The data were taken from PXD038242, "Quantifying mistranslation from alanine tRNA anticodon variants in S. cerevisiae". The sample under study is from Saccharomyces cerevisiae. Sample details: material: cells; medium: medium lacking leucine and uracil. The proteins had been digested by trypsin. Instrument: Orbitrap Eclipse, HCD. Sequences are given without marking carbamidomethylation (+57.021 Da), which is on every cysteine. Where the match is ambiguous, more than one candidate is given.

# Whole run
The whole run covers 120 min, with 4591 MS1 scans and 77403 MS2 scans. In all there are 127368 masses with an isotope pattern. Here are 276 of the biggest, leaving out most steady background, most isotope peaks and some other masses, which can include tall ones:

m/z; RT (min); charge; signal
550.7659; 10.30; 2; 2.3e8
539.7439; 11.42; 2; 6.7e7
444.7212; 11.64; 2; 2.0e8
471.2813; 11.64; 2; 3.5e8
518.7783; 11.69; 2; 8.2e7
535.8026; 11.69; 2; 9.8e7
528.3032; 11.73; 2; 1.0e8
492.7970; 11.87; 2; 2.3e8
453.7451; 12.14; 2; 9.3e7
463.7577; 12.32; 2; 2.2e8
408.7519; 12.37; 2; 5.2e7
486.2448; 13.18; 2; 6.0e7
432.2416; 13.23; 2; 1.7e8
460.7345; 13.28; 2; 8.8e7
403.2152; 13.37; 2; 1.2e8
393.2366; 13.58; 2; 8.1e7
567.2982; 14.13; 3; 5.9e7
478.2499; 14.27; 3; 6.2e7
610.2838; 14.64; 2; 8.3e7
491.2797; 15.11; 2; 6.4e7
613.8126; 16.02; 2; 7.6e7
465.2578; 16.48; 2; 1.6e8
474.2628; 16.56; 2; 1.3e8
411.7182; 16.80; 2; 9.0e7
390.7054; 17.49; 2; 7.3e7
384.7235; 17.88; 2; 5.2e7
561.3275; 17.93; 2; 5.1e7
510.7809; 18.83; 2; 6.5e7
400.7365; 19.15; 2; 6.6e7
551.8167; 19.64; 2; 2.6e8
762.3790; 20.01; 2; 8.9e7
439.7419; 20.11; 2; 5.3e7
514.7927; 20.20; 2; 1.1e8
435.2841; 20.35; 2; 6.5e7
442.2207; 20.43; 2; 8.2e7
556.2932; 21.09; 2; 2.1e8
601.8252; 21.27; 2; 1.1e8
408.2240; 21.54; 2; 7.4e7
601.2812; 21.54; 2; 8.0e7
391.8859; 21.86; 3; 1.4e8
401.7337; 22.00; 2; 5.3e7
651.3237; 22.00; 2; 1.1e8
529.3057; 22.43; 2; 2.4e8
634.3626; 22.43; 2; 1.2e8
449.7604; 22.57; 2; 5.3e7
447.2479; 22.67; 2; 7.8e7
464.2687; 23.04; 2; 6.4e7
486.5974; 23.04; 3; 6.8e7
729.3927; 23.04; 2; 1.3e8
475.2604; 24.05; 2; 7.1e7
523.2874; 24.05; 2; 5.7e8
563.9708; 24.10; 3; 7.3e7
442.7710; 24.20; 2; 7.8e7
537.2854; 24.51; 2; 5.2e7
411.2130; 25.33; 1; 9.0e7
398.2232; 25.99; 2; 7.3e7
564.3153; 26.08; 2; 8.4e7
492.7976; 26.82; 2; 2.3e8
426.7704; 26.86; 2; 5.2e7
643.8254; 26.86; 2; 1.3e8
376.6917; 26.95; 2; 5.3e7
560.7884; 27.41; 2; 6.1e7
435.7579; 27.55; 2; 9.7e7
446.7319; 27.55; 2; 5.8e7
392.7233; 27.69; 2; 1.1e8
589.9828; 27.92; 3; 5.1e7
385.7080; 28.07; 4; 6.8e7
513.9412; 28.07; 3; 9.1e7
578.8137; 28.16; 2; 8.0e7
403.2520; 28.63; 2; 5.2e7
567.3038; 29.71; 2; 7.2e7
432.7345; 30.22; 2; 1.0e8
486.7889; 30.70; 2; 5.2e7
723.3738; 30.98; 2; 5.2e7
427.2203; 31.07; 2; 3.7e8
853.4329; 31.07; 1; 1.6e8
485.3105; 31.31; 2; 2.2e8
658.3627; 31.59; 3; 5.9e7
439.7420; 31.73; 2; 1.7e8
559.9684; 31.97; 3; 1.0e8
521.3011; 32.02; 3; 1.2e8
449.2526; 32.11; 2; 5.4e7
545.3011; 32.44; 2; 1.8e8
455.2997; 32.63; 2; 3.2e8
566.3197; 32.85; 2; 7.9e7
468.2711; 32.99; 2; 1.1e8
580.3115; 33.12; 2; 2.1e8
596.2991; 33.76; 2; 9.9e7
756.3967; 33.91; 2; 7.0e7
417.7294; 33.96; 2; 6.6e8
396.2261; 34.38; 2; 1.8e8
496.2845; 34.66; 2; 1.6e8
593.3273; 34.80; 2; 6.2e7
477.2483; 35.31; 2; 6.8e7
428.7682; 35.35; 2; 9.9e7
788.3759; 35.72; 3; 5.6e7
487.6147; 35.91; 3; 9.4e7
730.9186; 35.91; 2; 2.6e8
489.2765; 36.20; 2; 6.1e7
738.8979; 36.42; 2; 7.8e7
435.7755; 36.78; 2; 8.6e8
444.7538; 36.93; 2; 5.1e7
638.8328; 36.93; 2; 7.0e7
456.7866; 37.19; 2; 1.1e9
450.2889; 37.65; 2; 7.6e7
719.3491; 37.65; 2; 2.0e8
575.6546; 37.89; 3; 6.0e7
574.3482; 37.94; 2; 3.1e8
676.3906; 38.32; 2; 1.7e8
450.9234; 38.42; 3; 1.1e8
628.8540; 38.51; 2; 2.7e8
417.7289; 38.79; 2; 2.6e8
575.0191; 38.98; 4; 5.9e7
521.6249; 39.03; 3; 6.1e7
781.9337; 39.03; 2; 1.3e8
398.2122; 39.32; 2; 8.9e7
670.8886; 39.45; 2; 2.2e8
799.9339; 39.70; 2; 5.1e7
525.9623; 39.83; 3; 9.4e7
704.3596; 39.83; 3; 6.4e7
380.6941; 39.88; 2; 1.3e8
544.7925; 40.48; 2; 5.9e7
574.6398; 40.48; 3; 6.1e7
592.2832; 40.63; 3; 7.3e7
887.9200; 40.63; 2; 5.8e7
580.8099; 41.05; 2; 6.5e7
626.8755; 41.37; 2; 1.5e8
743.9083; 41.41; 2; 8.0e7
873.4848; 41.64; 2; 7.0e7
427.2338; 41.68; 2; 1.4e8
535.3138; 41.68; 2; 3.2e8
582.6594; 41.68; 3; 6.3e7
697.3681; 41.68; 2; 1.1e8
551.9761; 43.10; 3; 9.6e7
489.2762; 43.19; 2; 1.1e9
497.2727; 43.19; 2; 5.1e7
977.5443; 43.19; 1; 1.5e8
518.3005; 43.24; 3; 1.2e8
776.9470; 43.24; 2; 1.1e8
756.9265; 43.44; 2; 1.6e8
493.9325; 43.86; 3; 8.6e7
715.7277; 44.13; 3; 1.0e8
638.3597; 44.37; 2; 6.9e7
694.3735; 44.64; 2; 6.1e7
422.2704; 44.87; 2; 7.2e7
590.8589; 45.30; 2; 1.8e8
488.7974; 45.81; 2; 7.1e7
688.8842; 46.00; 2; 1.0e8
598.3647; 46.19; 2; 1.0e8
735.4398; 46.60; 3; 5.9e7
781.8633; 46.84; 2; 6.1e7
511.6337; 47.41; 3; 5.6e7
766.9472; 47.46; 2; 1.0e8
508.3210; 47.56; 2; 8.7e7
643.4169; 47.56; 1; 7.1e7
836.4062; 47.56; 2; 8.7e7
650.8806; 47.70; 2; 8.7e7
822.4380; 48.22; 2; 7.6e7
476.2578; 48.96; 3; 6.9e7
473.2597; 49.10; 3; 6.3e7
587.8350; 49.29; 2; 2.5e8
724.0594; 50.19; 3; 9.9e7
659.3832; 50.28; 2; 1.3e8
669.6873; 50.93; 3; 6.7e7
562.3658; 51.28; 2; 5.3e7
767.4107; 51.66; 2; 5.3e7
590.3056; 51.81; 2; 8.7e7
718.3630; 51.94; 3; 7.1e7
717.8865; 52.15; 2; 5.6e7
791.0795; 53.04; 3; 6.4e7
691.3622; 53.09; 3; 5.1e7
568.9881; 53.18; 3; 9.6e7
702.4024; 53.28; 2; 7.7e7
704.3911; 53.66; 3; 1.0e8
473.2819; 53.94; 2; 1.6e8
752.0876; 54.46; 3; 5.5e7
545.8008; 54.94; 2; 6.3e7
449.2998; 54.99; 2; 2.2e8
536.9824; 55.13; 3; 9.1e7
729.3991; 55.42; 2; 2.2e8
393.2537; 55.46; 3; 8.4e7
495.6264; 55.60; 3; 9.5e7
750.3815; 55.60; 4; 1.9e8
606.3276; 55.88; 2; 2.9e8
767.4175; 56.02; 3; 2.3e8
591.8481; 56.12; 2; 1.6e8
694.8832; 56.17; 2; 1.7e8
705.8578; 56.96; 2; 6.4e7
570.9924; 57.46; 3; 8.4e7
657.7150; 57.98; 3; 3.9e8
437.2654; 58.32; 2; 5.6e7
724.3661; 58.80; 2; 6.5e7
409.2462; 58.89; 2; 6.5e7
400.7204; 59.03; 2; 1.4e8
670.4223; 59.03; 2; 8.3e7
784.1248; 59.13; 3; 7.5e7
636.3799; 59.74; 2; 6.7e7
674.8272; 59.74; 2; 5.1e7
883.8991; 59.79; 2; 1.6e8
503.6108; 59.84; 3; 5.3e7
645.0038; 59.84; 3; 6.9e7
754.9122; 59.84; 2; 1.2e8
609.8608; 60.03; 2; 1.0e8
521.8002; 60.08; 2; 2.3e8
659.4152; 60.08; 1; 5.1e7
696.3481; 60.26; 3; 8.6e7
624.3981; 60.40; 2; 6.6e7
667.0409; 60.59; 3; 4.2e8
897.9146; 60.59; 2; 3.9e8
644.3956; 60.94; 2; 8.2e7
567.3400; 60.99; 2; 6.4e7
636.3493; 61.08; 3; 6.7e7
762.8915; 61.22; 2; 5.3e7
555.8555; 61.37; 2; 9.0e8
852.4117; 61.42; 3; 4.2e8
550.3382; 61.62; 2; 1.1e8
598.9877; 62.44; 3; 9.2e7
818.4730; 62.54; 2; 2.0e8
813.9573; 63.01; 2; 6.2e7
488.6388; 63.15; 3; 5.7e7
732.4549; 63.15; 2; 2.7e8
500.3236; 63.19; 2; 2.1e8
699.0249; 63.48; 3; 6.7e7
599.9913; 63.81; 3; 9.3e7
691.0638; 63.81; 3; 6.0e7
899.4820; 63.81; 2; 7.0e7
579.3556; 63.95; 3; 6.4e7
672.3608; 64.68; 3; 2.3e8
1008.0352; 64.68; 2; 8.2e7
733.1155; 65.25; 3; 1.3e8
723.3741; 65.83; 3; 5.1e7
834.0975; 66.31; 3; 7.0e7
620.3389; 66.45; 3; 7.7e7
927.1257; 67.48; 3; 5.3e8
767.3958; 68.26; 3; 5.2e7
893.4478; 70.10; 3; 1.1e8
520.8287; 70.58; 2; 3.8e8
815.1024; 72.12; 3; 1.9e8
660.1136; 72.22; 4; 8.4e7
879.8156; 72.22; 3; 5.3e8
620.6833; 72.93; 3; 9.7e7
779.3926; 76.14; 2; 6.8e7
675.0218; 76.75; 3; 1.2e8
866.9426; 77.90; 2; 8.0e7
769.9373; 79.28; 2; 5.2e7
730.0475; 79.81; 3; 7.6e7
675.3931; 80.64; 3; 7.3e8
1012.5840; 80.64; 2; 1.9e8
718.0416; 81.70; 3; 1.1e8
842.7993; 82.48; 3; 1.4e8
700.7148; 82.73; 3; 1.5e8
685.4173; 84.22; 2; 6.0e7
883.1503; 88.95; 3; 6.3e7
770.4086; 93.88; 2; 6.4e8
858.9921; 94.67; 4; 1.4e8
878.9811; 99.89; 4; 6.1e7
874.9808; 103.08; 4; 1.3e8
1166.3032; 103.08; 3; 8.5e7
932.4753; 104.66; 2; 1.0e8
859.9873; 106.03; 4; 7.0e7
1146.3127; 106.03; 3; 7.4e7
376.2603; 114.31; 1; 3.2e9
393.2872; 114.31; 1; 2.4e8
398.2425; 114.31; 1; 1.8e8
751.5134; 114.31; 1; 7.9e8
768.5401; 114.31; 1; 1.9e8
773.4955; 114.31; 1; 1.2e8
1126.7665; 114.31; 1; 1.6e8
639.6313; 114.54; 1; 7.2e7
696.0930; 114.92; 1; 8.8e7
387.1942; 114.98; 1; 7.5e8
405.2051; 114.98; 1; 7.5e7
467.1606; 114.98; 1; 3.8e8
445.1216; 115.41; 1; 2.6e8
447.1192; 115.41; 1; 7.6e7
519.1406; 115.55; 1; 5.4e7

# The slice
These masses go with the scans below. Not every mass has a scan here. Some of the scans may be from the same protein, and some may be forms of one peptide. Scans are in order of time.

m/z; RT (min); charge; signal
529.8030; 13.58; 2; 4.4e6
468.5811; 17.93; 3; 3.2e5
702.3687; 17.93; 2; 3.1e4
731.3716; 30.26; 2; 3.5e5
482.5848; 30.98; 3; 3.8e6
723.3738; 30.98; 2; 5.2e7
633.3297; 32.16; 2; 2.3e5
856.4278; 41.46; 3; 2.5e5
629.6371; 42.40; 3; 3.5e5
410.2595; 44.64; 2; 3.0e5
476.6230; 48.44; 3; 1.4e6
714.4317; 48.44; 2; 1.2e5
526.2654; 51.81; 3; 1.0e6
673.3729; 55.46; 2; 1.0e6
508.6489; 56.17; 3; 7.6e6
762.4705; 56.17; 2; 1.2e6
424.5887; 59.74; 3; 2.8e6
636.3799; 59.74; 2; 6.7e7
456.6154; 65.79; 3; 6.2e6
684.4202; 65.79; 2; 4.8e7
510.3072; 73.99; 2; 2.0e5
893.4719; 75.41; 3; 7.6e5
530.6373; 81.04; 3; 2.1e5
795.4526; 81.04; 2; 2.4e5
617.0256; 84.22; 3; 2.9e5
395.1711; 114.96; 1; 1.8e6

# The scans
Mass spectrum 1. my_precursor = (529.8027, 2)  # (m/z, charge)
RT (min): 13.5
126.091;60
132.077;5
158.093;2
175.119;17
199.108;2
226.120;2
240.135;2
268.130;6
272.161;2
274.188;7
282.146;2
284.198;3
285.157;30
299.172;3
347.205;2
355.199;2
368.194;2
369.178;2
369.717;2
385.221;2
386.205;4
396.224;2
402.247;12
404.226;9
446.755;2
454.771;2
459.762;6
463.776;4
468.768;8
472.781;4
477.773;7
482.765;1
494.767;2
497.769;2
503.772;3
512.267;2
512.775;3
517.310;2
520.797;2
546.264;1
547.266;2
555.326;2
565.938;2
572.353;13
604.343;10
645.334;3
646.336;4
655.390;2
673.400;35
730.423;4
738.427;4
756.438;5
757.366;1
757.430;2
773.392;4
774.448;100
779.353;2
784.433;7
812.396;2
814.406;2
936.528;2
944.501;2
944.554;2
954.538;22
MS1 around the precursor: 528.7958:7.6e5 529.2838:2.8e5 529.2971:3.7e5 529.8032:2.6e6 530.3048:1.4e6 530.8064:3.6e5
Best hit: NK[+42.0106]TTK[+42.0106]QVR - 90%
Peak identities:
126.091,immonium K(ac)-NH3
158.093,y1-NH3
175.119,y1
268.130,b2-NH3
272.161,internal K[+42.0106]T
274.188,y2
285.157,b2
299.172,internal K[+42.0106]Q
368.194,b3-H2O
369.178,b3-NH3
385.221,y3-NH3
386.205,b3
402.247,y3
463.776,y7-H2O++
472.781,y7++
520.797,precursor-H2O++
555.326,y4-NH3
572.353,y4
655.390,y5-H2O
673.400,y5
756.438,y6-H2O
774.448,y6
944.554,y7

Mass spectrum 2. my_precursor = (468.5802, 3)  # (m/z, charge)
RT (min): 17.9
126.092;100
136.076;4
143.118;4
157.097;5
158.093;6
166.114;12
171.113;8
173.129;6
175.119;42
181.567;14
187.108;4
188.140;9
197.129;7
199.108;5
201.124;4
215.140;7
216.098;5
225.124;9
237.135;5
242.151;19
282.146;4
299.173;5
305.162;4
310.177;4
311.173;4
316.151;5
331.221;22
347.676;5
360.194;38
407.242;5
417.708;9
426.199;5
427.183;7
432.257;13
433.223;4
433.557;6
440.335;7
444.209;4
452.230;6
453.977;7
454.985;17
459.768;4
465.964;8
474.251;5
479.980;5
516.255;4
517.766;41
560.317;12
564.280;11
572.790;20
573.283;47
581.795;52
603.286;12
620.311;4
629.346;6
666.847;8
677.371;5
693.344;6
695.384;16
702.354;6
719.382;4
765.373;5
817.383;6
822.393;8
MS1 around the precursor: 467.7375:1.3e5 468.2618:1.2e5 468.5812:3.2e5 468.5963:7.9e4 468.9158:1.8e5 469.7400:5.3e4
Best hit: AK[+42.0106]QSLDVSSDRR - 99%
Peak identities:
126.092,immonium K(ac)-NH3
143.118,immonium K(ac)
158.093,y1-NH3
166.114,y2++
173.129,internal SL-CO
175.119,y1
187.108,internal VS
201.124,internal SL
216.098,internal QS
225.124,b2-NH3
242.151,b2
299.173,internal K[+42.0106]Q
316.151,internal SLD
331.221,y2
360.194,y6++
417.708,y7++
444.209,internal QSLD
474.251,y8++
516.255,y4-NH3
517.766,y9++
572.790,y10-H2O++
573.283,y10-NH3++
581.795,y10++
603.286,y5-NH3
620.311,y5
666.847,y11++
702.354,y6-NH3
719.382,y6
817.383,y7-NH3

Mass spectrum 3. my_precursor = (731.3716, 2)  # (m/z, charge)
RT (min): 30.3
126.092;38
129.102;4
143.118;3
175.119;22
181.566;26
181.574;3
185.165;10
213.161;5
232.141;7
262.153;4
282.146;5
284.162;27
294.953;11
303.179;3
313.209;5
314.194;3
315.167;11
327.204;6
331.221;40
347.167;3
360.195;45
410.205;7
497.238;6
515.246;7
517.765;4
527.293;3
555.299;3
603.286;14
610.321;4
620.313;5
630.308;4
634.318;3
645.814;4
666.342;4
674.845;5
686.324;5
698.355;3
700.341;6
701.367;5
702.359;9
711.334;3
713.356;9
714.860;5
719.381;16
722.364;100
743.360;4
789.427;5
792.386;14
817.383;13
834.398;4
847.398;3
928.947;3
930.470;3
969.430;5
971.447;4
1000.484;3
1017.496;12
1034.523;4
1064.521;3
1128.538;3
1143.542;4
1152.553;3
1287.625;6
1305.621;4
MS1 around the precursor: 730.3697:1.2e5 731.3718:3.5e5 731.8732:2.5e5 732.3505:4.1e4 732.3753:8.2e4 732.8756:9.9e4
Against scan 2, this peptide measures about 58.01 Da heavier. Shared peaks include scan 2's y1, y2, y5, y6, y6++ and y9++.
Best hit: AK[+100.0160]QSLDVSSDRR - 90%
Peak identities:
175.119,y1
282.146,b2-H2O
313.209,y2-H2O
314.194,y2-NH3
331.221,y2
360.195,y6++
410.205,b3-H2O
497.238,b4-H2O
515.246,b4
517.765,y9++
603.286,y5-NH3
610.321,b5-H2O
620.313,y5
701.367,y6-H2O
702.359,y6-NH3
719.381,y6
722.364,precursor-H2O++
743.360,b6
817.383,y7-NH3
930.470,y8-NH3
1017.496,y9-NH3
1034.523,y9
1287.625,b11

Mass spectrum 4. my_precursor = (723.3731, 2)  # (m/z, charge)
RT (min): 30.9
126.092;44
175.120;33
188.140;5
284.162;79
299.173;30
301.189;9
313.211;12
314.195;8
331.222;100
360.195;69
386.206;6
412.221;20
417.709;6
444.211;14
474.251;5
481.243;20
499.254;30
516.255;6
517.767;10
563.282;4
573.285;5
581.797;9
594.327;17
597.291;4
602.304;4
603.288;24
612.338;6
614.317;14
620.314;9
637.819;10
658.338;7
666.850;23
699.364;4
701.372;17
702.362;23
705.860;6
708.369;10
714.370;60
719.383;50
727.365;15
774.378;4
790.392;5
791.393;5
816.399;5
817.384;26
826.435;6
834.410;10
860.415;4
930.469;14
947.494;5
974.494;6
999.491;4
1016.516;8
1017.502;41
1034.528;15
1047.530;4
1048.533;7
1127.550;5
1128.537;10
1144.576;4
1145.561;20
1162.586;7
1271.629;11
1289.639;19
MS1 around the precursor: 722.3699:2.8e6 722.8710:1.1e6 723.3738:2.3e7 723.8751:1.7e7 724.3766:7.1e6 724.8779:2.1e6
Compared with scan 2, this peptide measures about 42.01 Da heavier. Shared peaks include scan 2's y5, y6, y6++, y7++, y8++, y9++, y10++ and y11++. Moved by the same mass: that scan's b2 to 284.162.
Best hit: [+42.0106]-AK[+42.0106]QSLDVSSDRR - 99%
Peak identities:
126.092,immonium K(ac)-NH3
175.120,y1
284.162,b2
299.173,internal K[+42.0106]Q
313.211,y2-H2O
314.195,y2-NH3
331.222,y2
360.195,y6++
386.206,internal K[+42.0106]QS
412.221,b3
417.709,y7++
444.211,internal QSLD
474.251,y8++
481.243,b4-H2O
499.254,b4
516.255,y4-NH3
517.767,y9++
573.285,y10-NH3++
581.797,y10++
594.327,b5-H2O
602.304,y5-H2O
603.288,y5-NH3
612.338,b5
620.314,y5
658.338,y11-NH3++
666.850,y11++
701.372,y6-H2O
702.362,y6-NH3
714.370,precursor-H2O++
719.383,y6
727.365,b6
816.399,y7-H2O
817.384,y7-NH3
826.435,b7
834.410,y7
930.469,y8-NH3
947.494,y8
1016.516,y9-H2O
1017.502,y9-NH3
1034.528,y9
1144.576,y10-H2O
1145.561,y10-NH3
1162.586,y10
1271.629,b11

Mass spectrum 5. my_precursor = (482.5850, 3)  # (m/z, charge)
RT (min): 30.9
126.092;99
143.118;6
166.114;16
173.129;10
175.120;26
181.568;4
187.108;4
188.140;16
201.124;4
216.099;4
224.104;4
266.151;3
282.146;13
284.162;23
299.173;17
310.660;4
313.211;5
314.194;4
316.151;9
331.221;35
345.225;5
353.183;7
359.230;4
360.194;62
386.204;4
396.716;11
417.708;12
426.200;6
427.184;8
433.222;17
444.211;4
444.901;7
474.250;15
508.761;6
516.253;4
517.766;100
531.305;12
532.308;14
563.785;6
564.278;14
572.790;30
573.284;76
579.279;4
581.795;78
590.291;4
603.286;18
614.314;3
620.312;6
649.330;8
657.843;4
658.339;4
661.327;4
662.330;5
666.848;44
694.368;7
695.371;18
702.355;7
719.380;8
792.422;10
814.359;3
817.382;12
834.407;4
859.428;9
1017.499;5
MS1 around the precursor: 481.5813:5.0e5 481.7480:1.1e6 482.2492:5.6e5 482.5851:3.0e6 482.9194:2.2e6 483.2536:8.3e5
Same neutral mass as scan 4, in a different charge state and at about the same time. Shared peaks include scan 4's y6, y6++, y7, y7++, y8++, y9++, y10++ and y11++.
Best hit: [+42.0106]-AK[+42.0106]QSLDVSSDRR - 99%
Peak identities:
126.092,immonium K(ac)-NH3
143.118,immonium K(ac)
166.114,y2++
173.129,internal SL-CO
175.120,y1
187.108,internal VS
201.124,internal SL
216.099,internal QS
266.151,b2-H2O
284.162,b2
299.173,internal K[+42.0106]Q
310.660,y5++
313.211,y2-H2O
314.194,y2-NH3
316.151,internal SLD
331.221,y2
360.194,y6++
386.204,internal K[+42.0106]QS
417.708,y7++
444.211,internal QSLD
444.901,y11+++
474.250,y8++
508.761,y9-H2O++
516.253,y4-NH3
517.766,y9++
572.790,y10-H2O++
573.284,y10-NH3++
581.795,y10++
603.286,y5-NH3
620.312,y5
657.843,y11-H2O++
658.339,y11-NH3++
666.848,y11++
702.355,y6-NH3
719.380,y6
817.382,y7-NH3
834.407,y7
1017.499,y9-NH3

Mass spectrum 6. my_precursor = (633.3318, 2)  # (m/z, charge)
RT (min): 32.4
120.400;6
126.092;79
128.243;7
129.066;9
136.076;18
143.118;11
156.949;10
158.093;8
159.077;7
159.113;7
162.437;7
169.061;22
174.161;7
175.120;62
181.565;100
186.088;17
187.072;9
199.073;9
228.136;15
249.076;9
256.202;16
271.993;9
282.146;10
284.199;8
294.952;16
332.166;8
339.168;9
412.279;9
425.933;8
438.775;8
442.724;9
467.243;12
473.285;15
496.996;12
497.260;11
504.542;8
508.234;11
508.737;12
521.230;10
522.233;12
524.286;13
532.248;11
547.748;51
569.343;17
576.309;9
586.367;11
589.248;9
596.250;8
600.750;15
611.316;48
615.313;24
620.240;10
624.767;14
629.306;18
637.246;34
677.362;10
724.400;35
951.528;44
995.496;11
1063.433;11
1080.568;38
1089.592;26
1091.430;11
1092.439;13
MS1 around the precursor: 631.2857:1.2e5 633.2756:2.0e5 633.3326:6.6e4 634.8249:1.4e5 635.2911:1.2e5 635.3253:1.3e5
Best hit: GQEGK[+42.0106]ISSVYR - 90%
Peak identities:
126.092,immonium K(ac)-NH3
136.076,immonium Y
143.118,immonium K(ac)
158.093,a2
169.061,b2-NH3
175.120,y1
186.088,b2
524.286,y4
611.316,y5
724.400,y6
951.528,y8
1080.568,y9

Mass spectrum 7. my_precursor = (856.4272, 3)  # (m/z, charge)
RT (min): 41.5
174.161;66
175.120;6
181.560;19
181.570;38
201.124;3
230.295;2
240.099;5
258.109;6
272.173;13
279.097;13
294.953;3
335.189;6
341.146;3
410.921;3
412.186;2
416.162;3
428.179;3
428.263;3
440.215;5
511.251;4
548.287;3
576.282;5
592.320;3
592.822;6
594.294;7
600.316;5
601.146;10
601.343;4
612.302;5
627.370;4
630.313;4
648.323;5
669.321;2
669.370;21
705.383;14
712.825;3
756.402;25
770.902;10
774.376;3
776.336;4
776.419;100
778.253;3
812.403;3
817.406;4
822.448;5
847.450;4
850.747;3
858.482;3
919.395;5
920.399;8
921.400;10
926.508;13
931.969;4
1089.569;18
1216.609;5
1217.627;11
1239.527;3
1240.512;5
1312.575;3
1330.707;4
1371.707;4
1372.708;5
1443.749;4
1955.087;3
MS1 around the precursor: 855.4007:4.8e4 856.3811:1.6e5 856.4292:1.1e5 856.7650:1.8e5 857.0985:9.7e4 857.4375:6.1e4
Best hit: SSTVTAGTPSSSSSIQYK[+42.0106]SPSNVPR - 80% or SSTVTATGPSSSSSIQYK[+42.0106]SPSNVPR - 10%
Peak identities under the best match:
175.120,y1
258.109,b3-H2O
272.173,y2
335.189,y6++
600.316,y10-H2O++
669.370,y6
756.402,y7
850.747,precursor-NH3+++
926.508,y8
931.969,y17++
1089.569,y9
1217.627,y10
1330.707,y11

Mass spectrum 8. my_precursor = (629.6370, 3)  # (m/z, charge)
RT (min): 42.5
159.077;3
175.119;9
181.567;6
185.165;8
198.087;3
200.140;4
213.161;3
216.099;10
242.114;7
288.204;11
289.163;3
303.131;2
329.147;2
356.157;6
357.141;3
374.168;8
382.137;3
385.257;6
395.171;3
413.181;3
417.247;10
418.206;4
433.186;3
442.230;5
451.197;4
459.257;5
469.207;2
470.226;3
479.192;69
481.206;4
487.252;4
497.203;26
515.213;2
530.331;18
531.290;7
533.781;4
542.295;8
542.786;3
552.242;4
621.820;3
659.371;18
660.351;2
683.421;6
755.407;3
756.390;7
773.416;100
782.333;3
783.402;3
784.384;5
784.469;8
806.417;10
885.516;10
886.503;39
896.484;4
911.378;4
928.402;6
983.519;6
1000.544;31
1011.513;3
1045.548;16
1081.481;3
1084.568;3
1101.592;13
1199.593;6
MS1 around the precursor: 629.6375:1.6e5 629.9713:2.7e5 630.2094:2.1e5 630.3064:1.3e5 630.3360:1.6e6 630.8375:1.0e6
Best hit: DHEVATEEK[+42.0106]FQIENR - 90%
Peak identities:
175.119,y1
289.163,y2
382.137,b3
418.206,y3
481.206,b4
531.290,y4
552.242,b5
782.333,b7
806.417,y6
911.378,b8
1081.481,b9

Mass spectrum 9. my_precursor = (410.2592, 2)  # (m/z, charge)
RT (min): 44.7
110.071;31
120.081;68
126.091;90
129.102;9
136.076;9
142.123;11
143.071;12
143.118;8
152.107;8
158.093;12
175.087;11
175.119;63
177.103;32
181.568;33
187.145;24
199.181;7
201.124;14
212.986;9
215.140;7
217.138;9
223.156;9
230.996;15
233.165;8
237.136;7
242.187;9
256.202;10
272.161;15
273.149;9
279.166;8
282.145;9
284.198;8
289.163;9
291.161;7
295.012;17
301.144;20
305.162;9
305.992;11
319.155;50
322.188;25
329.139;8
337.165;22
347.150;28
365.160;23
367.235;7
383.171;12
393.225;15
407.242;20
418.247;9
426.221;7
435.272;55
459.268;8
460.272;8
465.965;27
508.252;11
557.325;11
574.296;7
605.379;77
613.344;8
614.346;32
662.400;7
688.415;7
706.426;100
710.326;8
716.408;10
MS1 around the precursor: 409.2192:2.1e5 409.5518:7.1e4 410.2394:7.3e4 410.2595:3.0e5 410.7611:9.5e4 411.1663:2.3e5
Best hit: IGTLFLR - 35%
Peak identities:
120.081,immonium F
143.118,a2
158.093,y1-NH3
175.119,y1
272.161,b3
367.235,b4-H2O
418.247,y3-NH3
435.272,y3
688.415,y6-H2O
706.426,y6

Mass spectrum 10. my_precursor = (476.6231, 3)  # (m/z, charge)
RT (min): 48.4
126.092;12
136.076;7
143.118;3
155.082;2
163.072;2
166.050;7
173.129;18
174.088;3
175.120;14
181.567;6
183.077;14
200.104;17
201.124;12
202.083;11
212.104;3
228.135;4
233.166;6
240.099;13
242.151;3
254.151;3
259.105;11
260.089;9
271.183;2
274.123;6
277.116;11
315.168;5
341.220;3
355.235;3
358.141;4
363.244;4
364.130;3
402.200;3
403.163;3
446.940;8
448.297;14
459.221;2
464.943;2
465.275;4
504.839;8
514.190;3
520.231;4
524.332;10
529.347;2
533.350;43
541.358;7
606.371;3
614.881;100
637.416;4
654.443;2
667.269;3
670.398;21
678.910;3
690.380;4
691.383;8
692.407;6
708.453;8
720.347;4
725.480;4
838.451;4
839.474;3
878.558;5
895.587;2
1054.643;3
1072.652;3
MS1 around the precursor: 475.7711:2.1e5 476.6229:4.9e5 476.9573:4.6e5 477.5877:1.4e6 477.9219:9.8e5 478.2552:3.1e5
Best hit: AQYGIK[+42.0106]ALPIRR - 99%
Peak identities:
126.092,immonium K(ac)-NH3
136.076,immonium Y
143.118,immonium K(ac)
175.120,y1
183.077,b2-NH3
200.104,b2
242.151,internal K[+42.0106]A
271.183,y4++
341.220,internal GIK[+42.0106]
355.235,internal IK[+42.0106]A
363.244,y6++
403.163,b4-NH3
448.297,y7++
504.839,y8++
524.332,y4-NH3
533.350,y9++
541.358,y4
606.371,y10-NH3++
614.881,y10++
637.416,y5-NH3
654.443,y5
670.398,y11-NH3++
678.910,y11++
708.453,y6-NH3
725.480,y6
878.558,y7-NH3
895.587,y7

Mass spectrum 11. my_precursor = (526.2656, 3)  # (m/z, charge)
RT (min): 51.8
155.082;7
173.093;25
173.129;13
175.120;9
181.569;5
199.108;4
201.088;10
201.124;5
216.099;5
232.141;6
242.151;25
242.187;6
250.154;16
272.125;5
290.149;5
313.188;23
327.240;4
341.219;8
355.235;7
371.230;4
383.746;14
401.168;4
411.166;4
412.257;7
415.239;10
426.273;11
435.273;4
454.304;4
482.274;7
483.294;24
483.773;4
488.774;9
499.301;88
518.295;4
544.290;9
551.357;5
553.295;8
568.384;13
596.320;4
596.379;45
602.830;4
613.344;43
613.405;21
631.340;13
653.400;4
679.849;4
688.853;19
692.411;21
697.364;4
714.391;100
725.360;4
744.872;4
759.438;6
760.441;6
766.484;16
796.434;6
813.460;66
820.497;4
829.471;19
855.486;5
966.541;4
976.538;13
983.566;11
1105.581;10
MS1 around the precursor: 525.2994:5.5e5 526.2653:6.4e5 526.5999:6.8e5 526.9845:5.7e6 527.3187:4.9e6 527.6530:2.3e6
Best hit: AEDGVEFHSK[+42.0106]LFR - 99%
Peak identities:
173.093,a2
175.120,y1
201.088,b2
272.125,internal DGV
371.230,internal SK[+42.0106]L
401.168,internal EDGV
415.239,y6++
435.273,y3
488.774,y7++
518.295,internal SK[+42.0106]LF
544.290,y8-H2O++
553.295,y8++
602.830,y9++
631.340,y10++
679.849,y11-H2O++
688.853,y11++
692.411,y5
829.471,y6
976.538,y7
1105.581,y8

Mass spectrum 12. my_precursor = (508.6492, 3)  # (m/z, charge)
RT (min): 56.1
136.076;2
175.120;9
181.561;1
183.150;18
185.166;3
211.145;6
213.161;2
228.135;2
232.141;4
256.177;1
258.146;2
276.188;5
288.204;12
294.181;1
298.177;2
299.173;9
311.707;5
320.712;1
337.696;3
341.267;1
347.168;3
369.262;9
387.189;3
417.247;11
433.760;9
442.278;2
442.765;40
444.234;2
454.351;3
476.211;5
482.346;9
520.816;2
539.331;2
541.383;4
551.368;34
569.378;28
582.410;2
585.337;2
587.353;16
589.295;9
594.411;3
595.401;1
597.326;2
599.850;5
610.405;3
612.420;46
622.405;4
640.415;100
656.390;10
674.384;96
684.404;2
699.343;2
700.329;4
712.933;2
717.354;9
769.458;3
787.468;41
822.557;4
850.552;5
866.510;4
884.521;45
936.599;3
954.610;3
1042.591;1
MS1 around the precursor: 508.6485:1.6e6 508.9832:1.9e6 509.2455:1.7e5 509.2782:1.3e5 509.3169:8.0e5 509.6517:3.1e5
Best hit: RVLLSAPLSK[+42.0106]ELR - 99%
Peak identities:
175.120,y1
183.150,internal PL-CO
185.166,internal VL-CO
211.145,internal PL
213.161,internal VL
256.177,b2
258.146,internal SK[+42.0106]
276.188,b5-H2O++
288.204,y2
294.181,y4++
298.177,internal PLS
311.707,b6-H2O++
320.712,b6++
337.696,y5++
341.267,a3
369.262,b3
387.189,internal SK[+42.0106]E
417.247,y3
433.760,y7-H2O++
442.765,y7++
454.351,a4
482.346,b4
541.383,a5
551.368,b5-H2O
569.378,b5
587.353,y4
597.326,internal PLSK[+42.0106]E
612.420,a6
622.405,b6-H2O
640.415,b6
674.384,y5
769.458,y6-H2O
787.468,y6
822.557,a8
850.552,b8
866.510,y7-H2O
884.521,y7
1042.591,y9

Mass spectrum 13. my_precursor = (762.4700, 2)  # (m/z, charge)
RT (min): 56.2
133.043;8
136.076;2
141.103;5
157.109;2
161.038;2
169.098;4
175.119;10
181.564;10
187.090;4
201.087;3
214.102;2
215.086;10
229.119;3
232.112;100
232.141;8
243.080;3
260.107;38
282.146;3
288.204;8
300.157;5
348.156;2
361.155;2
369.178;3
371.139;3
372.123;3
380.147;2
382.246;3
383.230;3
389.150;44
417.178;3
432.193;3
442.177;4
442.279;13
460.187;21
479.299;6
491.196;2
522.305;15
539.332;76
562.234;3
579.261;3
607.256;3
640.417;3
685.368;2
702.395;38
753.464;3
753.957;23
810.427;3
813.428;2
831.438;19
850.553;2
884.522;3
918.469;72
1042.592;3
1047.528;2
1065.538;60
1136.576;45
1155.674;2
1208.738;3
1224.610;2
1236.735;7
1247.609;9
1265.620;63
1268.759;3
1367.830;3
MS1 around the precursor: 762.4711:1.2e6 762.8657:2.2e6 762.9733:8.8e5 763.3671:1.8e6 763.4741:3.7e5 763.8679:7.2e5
The same neutral mass as scan 12, in a different charge state and at about the same time. Recurring here: that scan's b6, b8, y1, y2, y7 and y9.
Best hit: RVLLSAPLSK[+42.0106]ELR - 90%
Peak identities:
157.109,y1-H2O
175.119,y1
288.204,y2
640.417,b6
753.464,precursor-H2O++
753.957,precursor-NH3++
850.553,b8
884.522,y7
1042.592,y9
1155.674,y10
1208.738,a11
1236.735,b11
1268.759,y11
1367.830,y12

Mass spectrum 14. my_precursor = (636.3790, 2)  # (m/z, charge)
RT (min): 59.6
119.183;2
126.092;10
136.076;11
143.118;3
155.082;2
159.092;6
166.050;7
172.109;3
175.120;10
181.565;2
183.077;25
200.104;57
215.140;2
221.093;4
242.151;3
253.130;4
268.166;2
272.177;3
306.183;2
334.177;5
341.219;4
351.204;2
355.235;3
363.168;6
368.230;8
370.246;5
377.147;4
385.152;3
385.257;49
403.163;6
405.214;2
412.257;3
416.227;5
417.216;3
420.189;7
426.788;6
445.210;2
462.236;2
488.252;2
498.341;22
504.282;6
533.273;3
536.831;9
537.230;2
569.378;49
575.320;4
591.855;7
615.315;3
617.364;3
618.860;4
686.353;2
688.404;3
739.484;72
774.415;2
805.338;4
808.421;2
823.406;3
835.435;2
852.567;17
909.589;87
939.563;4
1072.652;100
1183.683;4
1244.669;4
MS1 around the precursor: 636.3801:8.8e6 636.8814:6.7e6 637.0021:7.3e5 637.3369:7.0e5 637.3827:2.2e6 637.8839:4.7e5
Against scan 10, this peptide measures about 156.10 Da lighter. Shared peaks include scan 10's b2 and y1. Moved by the same mass, divided by the ion's charge: scan 10's y4 to 385.257 (y3 here), y5 to 498.341 (y4 here), y6 to 569.378 (y5 here), y7 to 739.484 (y6 here), y7++ to 370.246 (y6++ here).
Best hit: AQYGIK[+42.0106]ALPIR - 99%
Peak identities:
126.092,immonium K(ac)-NH3
136.076,immonium Y
143.118,immonium K(ac)
172.109,a2
175.120,y1
183.077,b2-NH3
200.104,b2
221.093,internal YG
242.151,internal K[+42.0106]A
334.177,internal YGI
341.219,internal GIK[+42.0106]
355.235,internal IK[+42.0106]A
363.168,b3
368.230,y3-NH3
370.246,y6++
385.257,y3
403.163,b4-NH3
412.257,internal GIK[+42.0106]A
420.189,b4
426.788,y7++
462.236,internal QYGI
498.341,y4
504.282,internal YGIK[+42.0106]
533.273,b5
536.831,y9++
569.378,y5
686.353,b6-NH3
739.484,y6
774.415,b7
852.567,y7
909.589,y8
1072.652,y9
1183.683,y10-NH3

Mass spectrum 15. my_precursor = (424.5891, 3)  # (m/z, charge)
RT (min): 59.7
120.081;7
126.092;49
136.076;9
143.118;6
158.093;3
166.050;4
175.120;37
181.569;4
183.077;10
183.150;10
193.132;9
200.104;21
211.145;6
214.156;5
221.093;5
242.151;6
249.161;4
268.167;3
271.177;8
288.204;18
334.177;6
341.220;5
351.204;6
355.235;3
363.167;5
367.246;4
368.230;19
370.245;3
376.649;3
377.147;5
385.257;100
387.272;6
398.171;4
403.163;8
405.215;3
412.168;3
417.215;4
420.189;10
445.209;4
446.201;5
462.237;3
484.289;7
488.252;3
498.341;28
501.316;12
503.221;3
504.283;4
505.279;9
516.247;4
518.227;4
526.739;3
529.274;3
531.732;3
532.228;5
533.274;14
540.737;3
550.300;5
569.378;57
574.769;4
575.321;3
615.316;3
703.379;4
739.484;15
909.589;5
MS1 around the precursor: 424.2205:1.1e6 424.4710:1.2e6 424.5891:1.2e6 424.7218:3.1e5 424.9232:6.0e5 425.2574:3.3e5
Same neutral mass as scan 14, in a different charge state and at about the same time. The peaks in common include that scan's b5, y1, y3, y4, y5, y6, y6++ and y8.
Best hit: AQYGIK[+42.0106]ALPIR - 99%
Peak identities:
126.092,immonium K(ac)-NH3
136.076,immonium Y
143.118,immonium K(ac)
158.093,y1-NH3
175.120,y1
183.077,b2-NH3
183.150,internal LP-CO
193.132,y3++
200.104,b2
211.145,internal LP
214.156,internal K[+42.0106]A-CO
221.093,internal YG
242.151,internal K[+42.0106]A
271.177,y2-NH3
288.204,y2
334.177,internal YGI
341.220,internal GIK[+42.0106]
355.235,internal IK[+42.0106]A
363.167,b3
367.246,y3-H2O
368.230,y3-NH3
370.245,y6++
385.257,y3
403.163,b4-NH3
420.189,b4
462.237,internal QYGI
498.341,y4
504.283,internal YGIK[+42.0106]
505.279,a5
516.247,b5-NH3
533.274,b5
569.378,y5
703.379,b6
739.484,y6
909.589,y8

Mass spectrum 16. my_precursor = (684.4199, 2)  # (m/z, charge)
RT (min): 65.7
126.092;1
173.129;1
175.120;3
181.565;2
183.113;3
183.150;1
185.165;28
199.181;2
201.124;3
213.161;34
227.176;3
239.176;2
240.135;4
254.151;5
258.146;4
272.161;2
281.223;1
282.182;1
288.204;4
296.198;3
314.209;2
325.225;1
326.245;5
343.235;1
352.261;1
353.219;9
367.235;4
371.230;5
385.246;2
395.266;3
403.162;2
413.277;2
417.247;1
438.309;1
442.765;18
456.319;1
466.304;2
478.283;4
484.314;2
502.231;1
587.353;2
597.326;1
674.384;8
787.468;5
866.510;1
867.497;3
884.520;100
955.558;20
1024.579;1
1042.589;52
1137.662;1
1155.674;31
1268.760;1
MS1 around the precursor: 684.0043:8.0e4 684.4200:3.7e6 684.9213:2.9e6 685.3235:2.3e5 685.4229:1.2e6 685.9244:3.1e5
Against scan 13, the neutral mass is about 156.10 Da lighter. Recurring here: scan 13's y1, y2, y7, y9, y10 and y11. Shifted by that mass: that scan's b6 to 484.314 (b5 here).
Best hit: VLLSAPLSK[+42.0106]ELR - 99%
Peak identities:
126.092,immonium K(ac)-NH3
173.129,internal LS-CO
175.120,y1
183.113,internal LS-H2O
185.165,a2
199.181,internal LL-CO
201.124,internal LS
213.161,b2
227.176,internal LL
240.135,internal SK[+42.0106]-H2O
254.151,internal LSA-H2O
258.146,internal SK[+42.0106]
272.161,internal LSA
282.182,internal APL
288.204,y2
296.198,internal LLS-H2O
314.209,internal LLS
326.245,b3
353.219,internal LSK[+42.0106]-H2O
371.230,internal LSK[+42.0106]
385.246,internal LLSA
395.266,b4-H2O
413.277,b4
417.247,y3
442.765,y7++
456.319,a5
466.304,b5-H2O
478.283,y8++
484.314,b5
587.353,y4
597.326,internal PLSK[+42.0106]E
674.384,y5
787.468,y6
866.510,y7-H2O
867.497,y7-NH3
884.520,y7
955.558,y8
1024.579,y9-H2O
1042.589,y9
1137.662,y10-H2O
1155.674,y10
1268.760,y11

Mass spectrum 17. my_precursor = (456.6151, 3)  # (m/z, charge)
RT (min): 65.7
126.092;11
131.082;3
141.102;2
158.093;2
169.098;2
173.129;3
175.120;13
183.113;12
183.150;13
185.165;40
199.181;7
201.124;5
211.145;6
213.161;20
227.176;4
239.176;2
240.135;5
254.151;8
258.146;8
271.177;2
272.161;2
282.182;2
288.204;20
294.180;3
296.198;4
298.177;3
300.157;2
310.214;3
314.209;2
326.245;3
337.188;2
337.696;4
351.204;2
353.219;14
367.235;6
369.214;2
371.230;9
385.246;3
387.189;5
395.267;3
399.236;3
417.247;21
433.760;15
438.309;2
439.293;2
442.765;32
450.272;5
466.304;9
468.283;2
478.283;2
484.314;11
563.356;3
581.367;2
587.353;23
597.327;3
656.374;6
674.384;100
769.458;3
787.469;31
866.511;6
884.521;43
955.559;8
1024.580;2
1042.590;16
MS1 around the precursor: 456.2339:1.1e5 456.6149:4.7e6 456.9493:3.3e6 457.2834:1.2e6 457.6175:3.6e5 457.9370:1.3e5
The same neutral mass as scan 16, at another charge and at about the same time. Shared peaks include that scan's y4, y5, y6, y7, y7++, y8, y8++ and y9.
Best hit: VLLSAPLSK[+42.0106]ELR - 99%
Peak identities:
126.092,immonium K(ac)-NH3
141.102,internal AP-CO
158.093,y1-NH3
169.098,internal AP
173.129,internal LS-CO
175.120,y1
183.113,internal LS-H2O
183.150,internal PL-CO
185.165,a2
199.181,internal LL-CO
201.124,internal LS
211.145,internal PL
213.161,b2
227.176,internal LL
240.135,internal SK[+42.0106]-H2O
254.151,internal LSA-H2O
258.146,internal SK[+42.0106]
271.177,y2-NH3
272.161,internal LSA
282.182,internal APL
288.204,y2
294.180,y4++
296.198,internal LLS-H2O
298.177,internal PLS
300.157,internal K[+42.0106]E
314.209,internal LLS
326.245,b3
337.696,y5++
353.219,internal LSK[+42.0106]-H2O
369.214,internal LSAP
371.230,internal LSK[+42.0106]
385.246,internal LLSA
387.189,internal SK[+42.0106]E
395.267,b4-H2O
399.236,y3-H2O
417.247,y3
433.760,y7-H2O++
442.765,y7++
466.304,b5-H2O
468.283,internal PLSK[+42.0106]
478.283,y8++
484.314,b5
563.356,b6-H2O
581.367,b6
587.353,y4
597.327,internal PLSK[+42.0106]E
656.374,y5-H2O
674.384,y5
769.458,y6-H2O
787.469,y6
866.511,y7-H2O
884.521,y7
955.559,y8
1024.580,y9-H2O
1042.590,y9

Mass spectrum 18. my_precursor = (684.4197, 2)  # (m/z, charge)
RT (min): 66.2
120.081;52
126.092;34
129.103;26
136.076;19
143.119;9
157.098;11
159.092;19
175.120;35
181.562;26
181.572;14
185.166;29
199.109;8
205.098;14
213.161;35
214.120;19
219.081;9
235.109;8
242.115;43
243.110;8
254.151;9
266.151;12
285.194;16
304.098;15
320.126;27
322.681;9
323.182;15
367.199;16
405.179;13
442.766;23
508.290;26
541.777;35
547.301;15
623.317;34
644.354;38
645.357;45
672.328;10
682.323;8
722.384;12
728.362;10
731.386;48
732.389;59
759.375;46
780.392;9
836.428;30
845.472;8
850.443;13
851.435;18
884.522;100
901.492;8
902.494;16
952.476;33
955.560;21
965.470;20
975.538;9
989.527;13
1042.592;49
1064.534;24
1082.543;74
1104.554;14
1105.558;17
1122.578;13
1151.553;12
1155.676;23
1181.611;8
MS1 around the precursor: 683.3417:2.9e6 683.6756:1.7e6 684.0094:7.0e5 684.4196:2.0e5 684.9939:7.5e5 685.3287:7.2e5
Same precursor as scan 16. The peaks in common include scan 16's b2, y1, y7, y7++, y8, y9 and y10.
Best hit: VLLSAPLSK[+42.0106]ELR - 90%
Peak identities:
126.092,immonium K(ac)-NH3
143.119,immonium K(ac)
175.120,y1
185.166,a2
213.161,b2
442.766,y7++
884.522,y7
955.560,y8
1042.592,y9
1155.676,y10

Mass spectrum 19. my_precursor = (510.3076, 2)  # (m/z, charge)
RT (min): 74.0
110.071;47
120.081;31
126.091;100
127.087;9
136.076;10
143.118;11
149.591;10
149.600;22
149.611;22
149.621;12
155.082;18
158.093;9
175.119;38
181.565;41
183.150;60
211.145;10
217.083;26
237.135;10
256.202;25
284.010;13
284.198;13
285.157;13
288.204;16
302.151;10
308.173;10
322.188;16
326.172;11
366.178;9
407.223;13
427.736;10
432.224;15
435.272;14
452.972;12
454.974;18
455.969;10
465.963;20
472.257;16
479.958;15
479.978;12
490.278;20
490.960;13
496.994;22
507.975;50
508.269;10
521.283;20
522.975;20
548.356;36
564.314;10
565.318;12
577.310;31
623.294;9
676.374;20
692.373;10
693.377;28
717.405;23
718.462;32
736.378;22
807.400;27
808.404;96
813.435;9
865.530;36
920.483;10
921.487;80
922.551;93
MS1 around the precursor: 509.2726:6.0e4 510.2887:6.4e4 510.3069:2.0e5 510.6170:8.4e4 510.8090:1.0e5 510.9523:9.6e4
Best hit: PGFK[+42.0106]LLFR - 99%
Peak identities:
120.081,immonium F
126.091,immonium K(ac)-NH3
127.087,a2
143.118,immonium K(ac)
155.082,b2
158.093,y1-NH3
175.119,y1
302.151,b3
322.188,y2
435.272,y3
472.257,b4
548.356,y4
718.462,y5
865.530,y6
922.551,y7

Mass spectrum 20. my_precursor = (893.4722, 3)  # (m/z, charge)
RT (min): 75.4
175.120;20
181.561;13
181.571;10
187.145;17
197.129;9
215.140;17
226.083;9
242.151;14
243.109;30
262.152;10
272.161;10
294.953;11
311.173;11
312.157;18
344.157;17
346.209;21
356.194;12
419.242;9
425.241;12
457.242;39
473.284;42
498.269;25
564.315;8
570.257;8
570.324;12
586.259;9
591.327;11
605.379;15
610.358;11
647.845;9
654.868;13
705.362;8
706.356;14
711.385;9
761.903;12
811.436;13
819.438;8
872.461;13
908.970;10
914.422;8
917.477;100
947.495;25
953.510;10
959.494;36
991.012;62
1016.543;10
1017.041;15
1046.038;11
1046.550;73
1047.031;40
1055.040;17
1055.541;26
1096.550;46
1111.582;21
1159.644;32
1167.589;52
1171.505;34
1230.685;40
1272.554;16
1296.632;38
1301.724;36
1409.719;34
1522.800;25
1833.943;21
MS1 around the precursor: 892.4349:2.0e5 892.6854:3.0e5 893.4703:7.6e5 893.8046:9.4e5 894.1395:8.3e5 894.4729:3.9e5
Best hit: ITNQLQFPDVLLEAHSNK[+42.0106]DGLQR - 99%
Peak identities:
175.120,y1
187.145,a2
197.129,b2-H2O
215.140,b2
242.151,internal QL
243.109,internal NQ
311.173,b3-H2O
312.157,b3-NH3
344.157,internal TNQ
356.194,internal NQL
425.241,internal PDVL
457.242,b4
473.284,y4
570.324,b5
705.362,y12++
761.903,y13++
811.436,y14++
872.461,y7
908.970,y16-NH3++
917.477,y16++
959.494,y8
991.012,y17++
1055.040,y18++
1055.541,y18++ isotope
1096.550,y9
1111.582,y19++
1167.589,y10
1296.632,y11
1409.719,y12
1522.800,y13
1833.943,y16

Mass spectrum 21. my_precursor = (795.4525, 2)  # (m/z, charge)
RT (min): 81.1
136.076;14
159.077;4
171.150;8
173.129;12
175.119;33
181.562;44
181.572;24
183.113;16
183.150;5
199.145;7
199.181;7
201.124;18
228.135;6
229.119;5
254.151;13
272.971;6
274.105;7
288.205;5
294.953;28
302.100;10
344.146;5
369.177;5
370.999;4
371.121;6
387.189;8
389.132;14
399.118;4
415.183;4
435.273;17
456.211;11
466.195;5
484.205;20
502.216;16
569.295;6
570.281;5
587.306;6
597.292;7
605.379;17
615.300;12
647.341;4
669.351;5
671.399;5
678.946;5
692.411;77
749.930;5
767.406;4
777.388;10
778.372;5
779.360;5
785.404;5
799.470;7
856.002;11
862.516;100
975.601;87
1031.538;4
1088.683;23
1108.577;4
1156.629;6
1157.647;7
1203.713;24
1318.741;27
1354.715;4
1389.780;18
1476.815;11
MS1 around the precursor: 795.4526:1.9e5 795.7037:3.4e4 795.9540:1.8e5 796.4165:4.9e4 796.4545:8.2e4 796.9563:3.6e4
Best hit: LSADDLLK[+42.0106]SK[+42.0106]FIR - 90%
Peak identities:
159.077,internal SA
173.129,a2
175.119,y1
183.113,b2-H2O
201.124,b2
229.119,internal DL
254.151,b3-H2O
274.105,internal SAD
288.205,y2
302.100,internal ADD
344.146,internal DDL
369.177,b4-H2O
387.189,b4
389.132,internal SADD
415.183,internal ADDL
435.273,y3
484.205,b5-H2O
502.216,b5
587.306,a6
597.292,b6-H2O
605.379,y4
615.300,b6
692.411,y5
862.516,y6
975.601,y7
1088.683,y8
1203.713,y9
1318.741,y10
1389.780,y11
1476.815,y12

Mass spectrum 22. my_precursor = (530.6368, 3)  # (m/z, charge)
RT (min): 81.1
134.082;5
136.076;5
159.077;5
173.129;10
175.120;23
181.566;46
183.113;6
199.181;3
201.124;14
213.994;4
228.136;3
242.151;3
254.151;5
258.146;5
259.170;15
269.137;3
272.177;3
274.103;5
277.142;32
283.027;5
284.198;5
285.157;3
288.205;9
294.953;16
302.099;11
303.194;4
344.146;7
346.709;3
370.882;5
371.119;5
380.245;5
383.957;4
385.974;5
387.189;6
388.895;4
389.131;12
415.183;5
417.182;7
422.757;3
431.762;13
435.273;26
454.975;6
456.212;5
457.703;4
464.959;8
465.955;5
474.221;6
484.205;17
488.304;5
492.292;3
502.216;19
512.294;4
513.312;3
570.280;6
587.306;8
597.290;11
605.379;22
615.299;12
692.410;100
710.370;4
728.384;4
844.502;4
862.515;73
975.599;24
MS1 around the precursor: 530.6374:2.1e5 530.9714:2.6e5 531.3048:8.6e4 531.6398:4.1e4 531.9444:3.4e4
Same neutral mass as scan 21, in a different charge state and at about the same time. The peaks in common include scan 21's b6, y1, y2, y3, y4, y5, y6 and y7.
Best hit: LSADDLLK[+42.0106]SK[+42.0106]FIR - 90%
Peak identities:
159.077,internal SA
173.129,a2
175.120,y1
183.113,b2-H2O
201.124,b2
254.151,b3-H2O
258.146,internal K[+42.0106]S
274.103,internal SAD
284.198,internal LK[+42.0106]
288.205,y2
302.099,internal ADD
303.194,y4++
344.146,internal DDL
346.709,y5++
387.189,b4
389.131,internal SADD
415.183,internal ADDL
422.757,y6-H2O++
431.762,y6++
435.273,y3
474.221,a5
484.205,b5-H2O
488.304,y7++
502.216,b5
587.306,a6
597.290,b6-H2O
605.379,y4
615.299,b6
692.410,y5
710.370,b7-H2O
728.384,b7
844.502,y6-H2O
862.515,y6
975.599,y7

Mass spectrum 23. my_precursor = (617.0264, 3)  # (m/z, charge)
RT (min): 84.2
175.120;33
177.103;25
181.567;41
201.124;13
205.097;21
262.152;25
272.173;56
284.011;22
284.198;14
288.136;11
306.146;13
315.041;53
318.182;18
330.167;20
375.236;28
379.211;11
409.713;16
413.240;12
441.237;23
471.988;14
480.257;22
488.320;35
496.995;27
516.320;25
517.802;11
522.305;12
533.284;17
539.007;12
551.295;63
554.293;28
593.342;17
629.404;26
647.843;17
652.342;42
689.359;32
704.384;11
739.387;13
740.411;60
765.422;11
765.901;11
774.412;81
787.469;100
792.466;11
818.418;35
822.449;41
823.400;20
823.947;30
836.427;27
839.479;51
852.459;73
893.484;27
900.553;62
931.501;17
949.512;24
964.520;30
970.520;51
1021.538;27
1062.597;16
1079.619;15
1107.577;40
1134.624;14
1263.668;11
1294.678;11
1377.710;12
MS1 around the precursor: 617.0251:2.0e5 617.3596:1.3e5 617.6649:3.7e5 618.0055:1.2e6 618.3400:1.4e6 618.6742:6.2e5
Best hit: AHK[+42.0106]ATPTSILK[+42.0106]ELISR - 90%
Peak identities:
175.120,y1
262.152,y2
375.236,y3
379.211,b3
409.713,b8-H2O++
413.240,internal LK[+42.0106]E
480.257,internal HK[+42.0106]AT
488.320,y4
533.284,b5-H2O
551.295,b5
593.342,y15+++
787.469,y6
818.418,b8-H2O
836.427,b8
900.553,y7
931.501,b9-H2O
949.512,b9
1062.597,b10

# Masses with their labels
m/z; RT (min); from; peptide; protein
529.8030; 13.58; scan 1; NK[+42.0106]TTK[+42.0106]QVR; NAP1
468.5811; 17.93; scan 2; AK[+42.0106]QSLDVSSDRR; RPL26A (or a close relative)
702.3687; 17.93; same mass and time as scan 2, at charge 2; AK[+42.0106]QSLDVSSDRR; RPL26A (or a close relative)
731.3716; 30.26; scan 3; AK[+100.0160]QSLDVSSDRR; RPL26A (or a close relative)
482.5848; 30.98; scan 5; [+42.0106]-AK[+42.0106]QSLDVSSDRR; RPL26A (or a close relative)
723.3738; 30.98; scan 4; [+42.0106]-AK[+42.0106]QSLDVSSDRR; RPL26A (or a close relative)
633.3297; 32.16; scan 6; GQEGK[+42.0106]ISSVYR; RPL26A (or a close relative)
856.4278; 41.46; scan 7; SSTVTAGTPSSSSSIQYK[+42.0106]SPSNVPR (uncertain); KIC1, if the peptide is right
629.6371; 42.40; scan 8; DHEVATEEK[+42.0106]FQIENR; OSH7
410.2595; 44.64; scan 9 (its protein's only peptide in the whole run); IGTLFLR (only a guess); YIL060W, if the peptide is right (rests on one peptide)
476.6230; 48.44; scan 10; AQYGIK[+42.0106]ALPIRR; RPL26A (or a close relative)
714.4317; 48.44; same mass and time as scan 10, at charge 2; AQYGIK[+42.0106]ALPIRR; RPL26A (or a close relative)
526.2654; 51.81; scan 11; AEDGVEFHSK[+42.0106]LFR; OSH7
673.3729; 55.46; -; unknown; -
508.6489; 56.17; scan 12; RVLLSAPLSK[+42.0106]ELR; RPL26A (or a close relative)
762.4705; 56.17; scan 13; RVLLSAPLSK[+42.0106]ELR; RPL26A (or a close relative)
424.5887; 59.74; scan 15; AQYGIK[+42.0106]ALPIR; RPL26A (or a close relative)
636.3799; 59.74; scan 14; AQYGIK[+42.0106]ALPIR; RPL26A (or a close relative)
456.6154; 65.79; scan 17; VLLSAPLSK[+42.0106]ELR; RPL26A (or a close relative)
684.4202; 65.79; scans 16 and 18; VLLSAPLSK[+42.0106]ELR; RPL26A (or a close relative)
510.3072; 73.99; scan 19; PGFK[+42.0106]LLFR; NAP1
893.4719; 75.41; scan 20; ITNQLQFPDVLLEAHSNK[+42.0106]DGLQR; OSH7
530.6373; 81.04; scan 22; LSADDLLK[+42.0106]SK[+42.0106]FIR; KIC1
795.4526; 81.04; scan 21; LSADDLLK[+42.0106]SK[+42.0106]FIR; KIC1
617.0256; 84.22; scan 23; AHK[+42.0106]ATPTSILK[+42.0106]ELISR; KIC1
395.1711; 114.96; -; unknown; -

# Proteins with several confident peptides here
- Scans 1 and 19: 2 peptides of Nucleosome assembly protein (NAP1, P25293). These scans cover residues 227-234 and 294-301 of its 417 residues.
- Scans 2, 3, 4, 5, 6, 10, 12, 13, 14, 15, 16, 17 and 18: 6 peptides of Large ribosomal subunit protein uL24A (RPL26A, P05743). These scans cover residues 2-13, 28-52 and 65-75 of its 127 residues. Each could also come from a close relative.
- Scans 8, 11 and 20: 3 peptides of Oxysterol-binding protein homolog 7 (OSH7, P38755). These scans cover residues 83-105, 343-357 and 366-378 of its 437 residues.
- Scans 21, 22 and 23: 2 peptides of Serine/threonine-protein kinase KIC1 (KIC1, P38692). These scans cover residues 265-293 of its 1080 residues. Scan 7 may belong here too.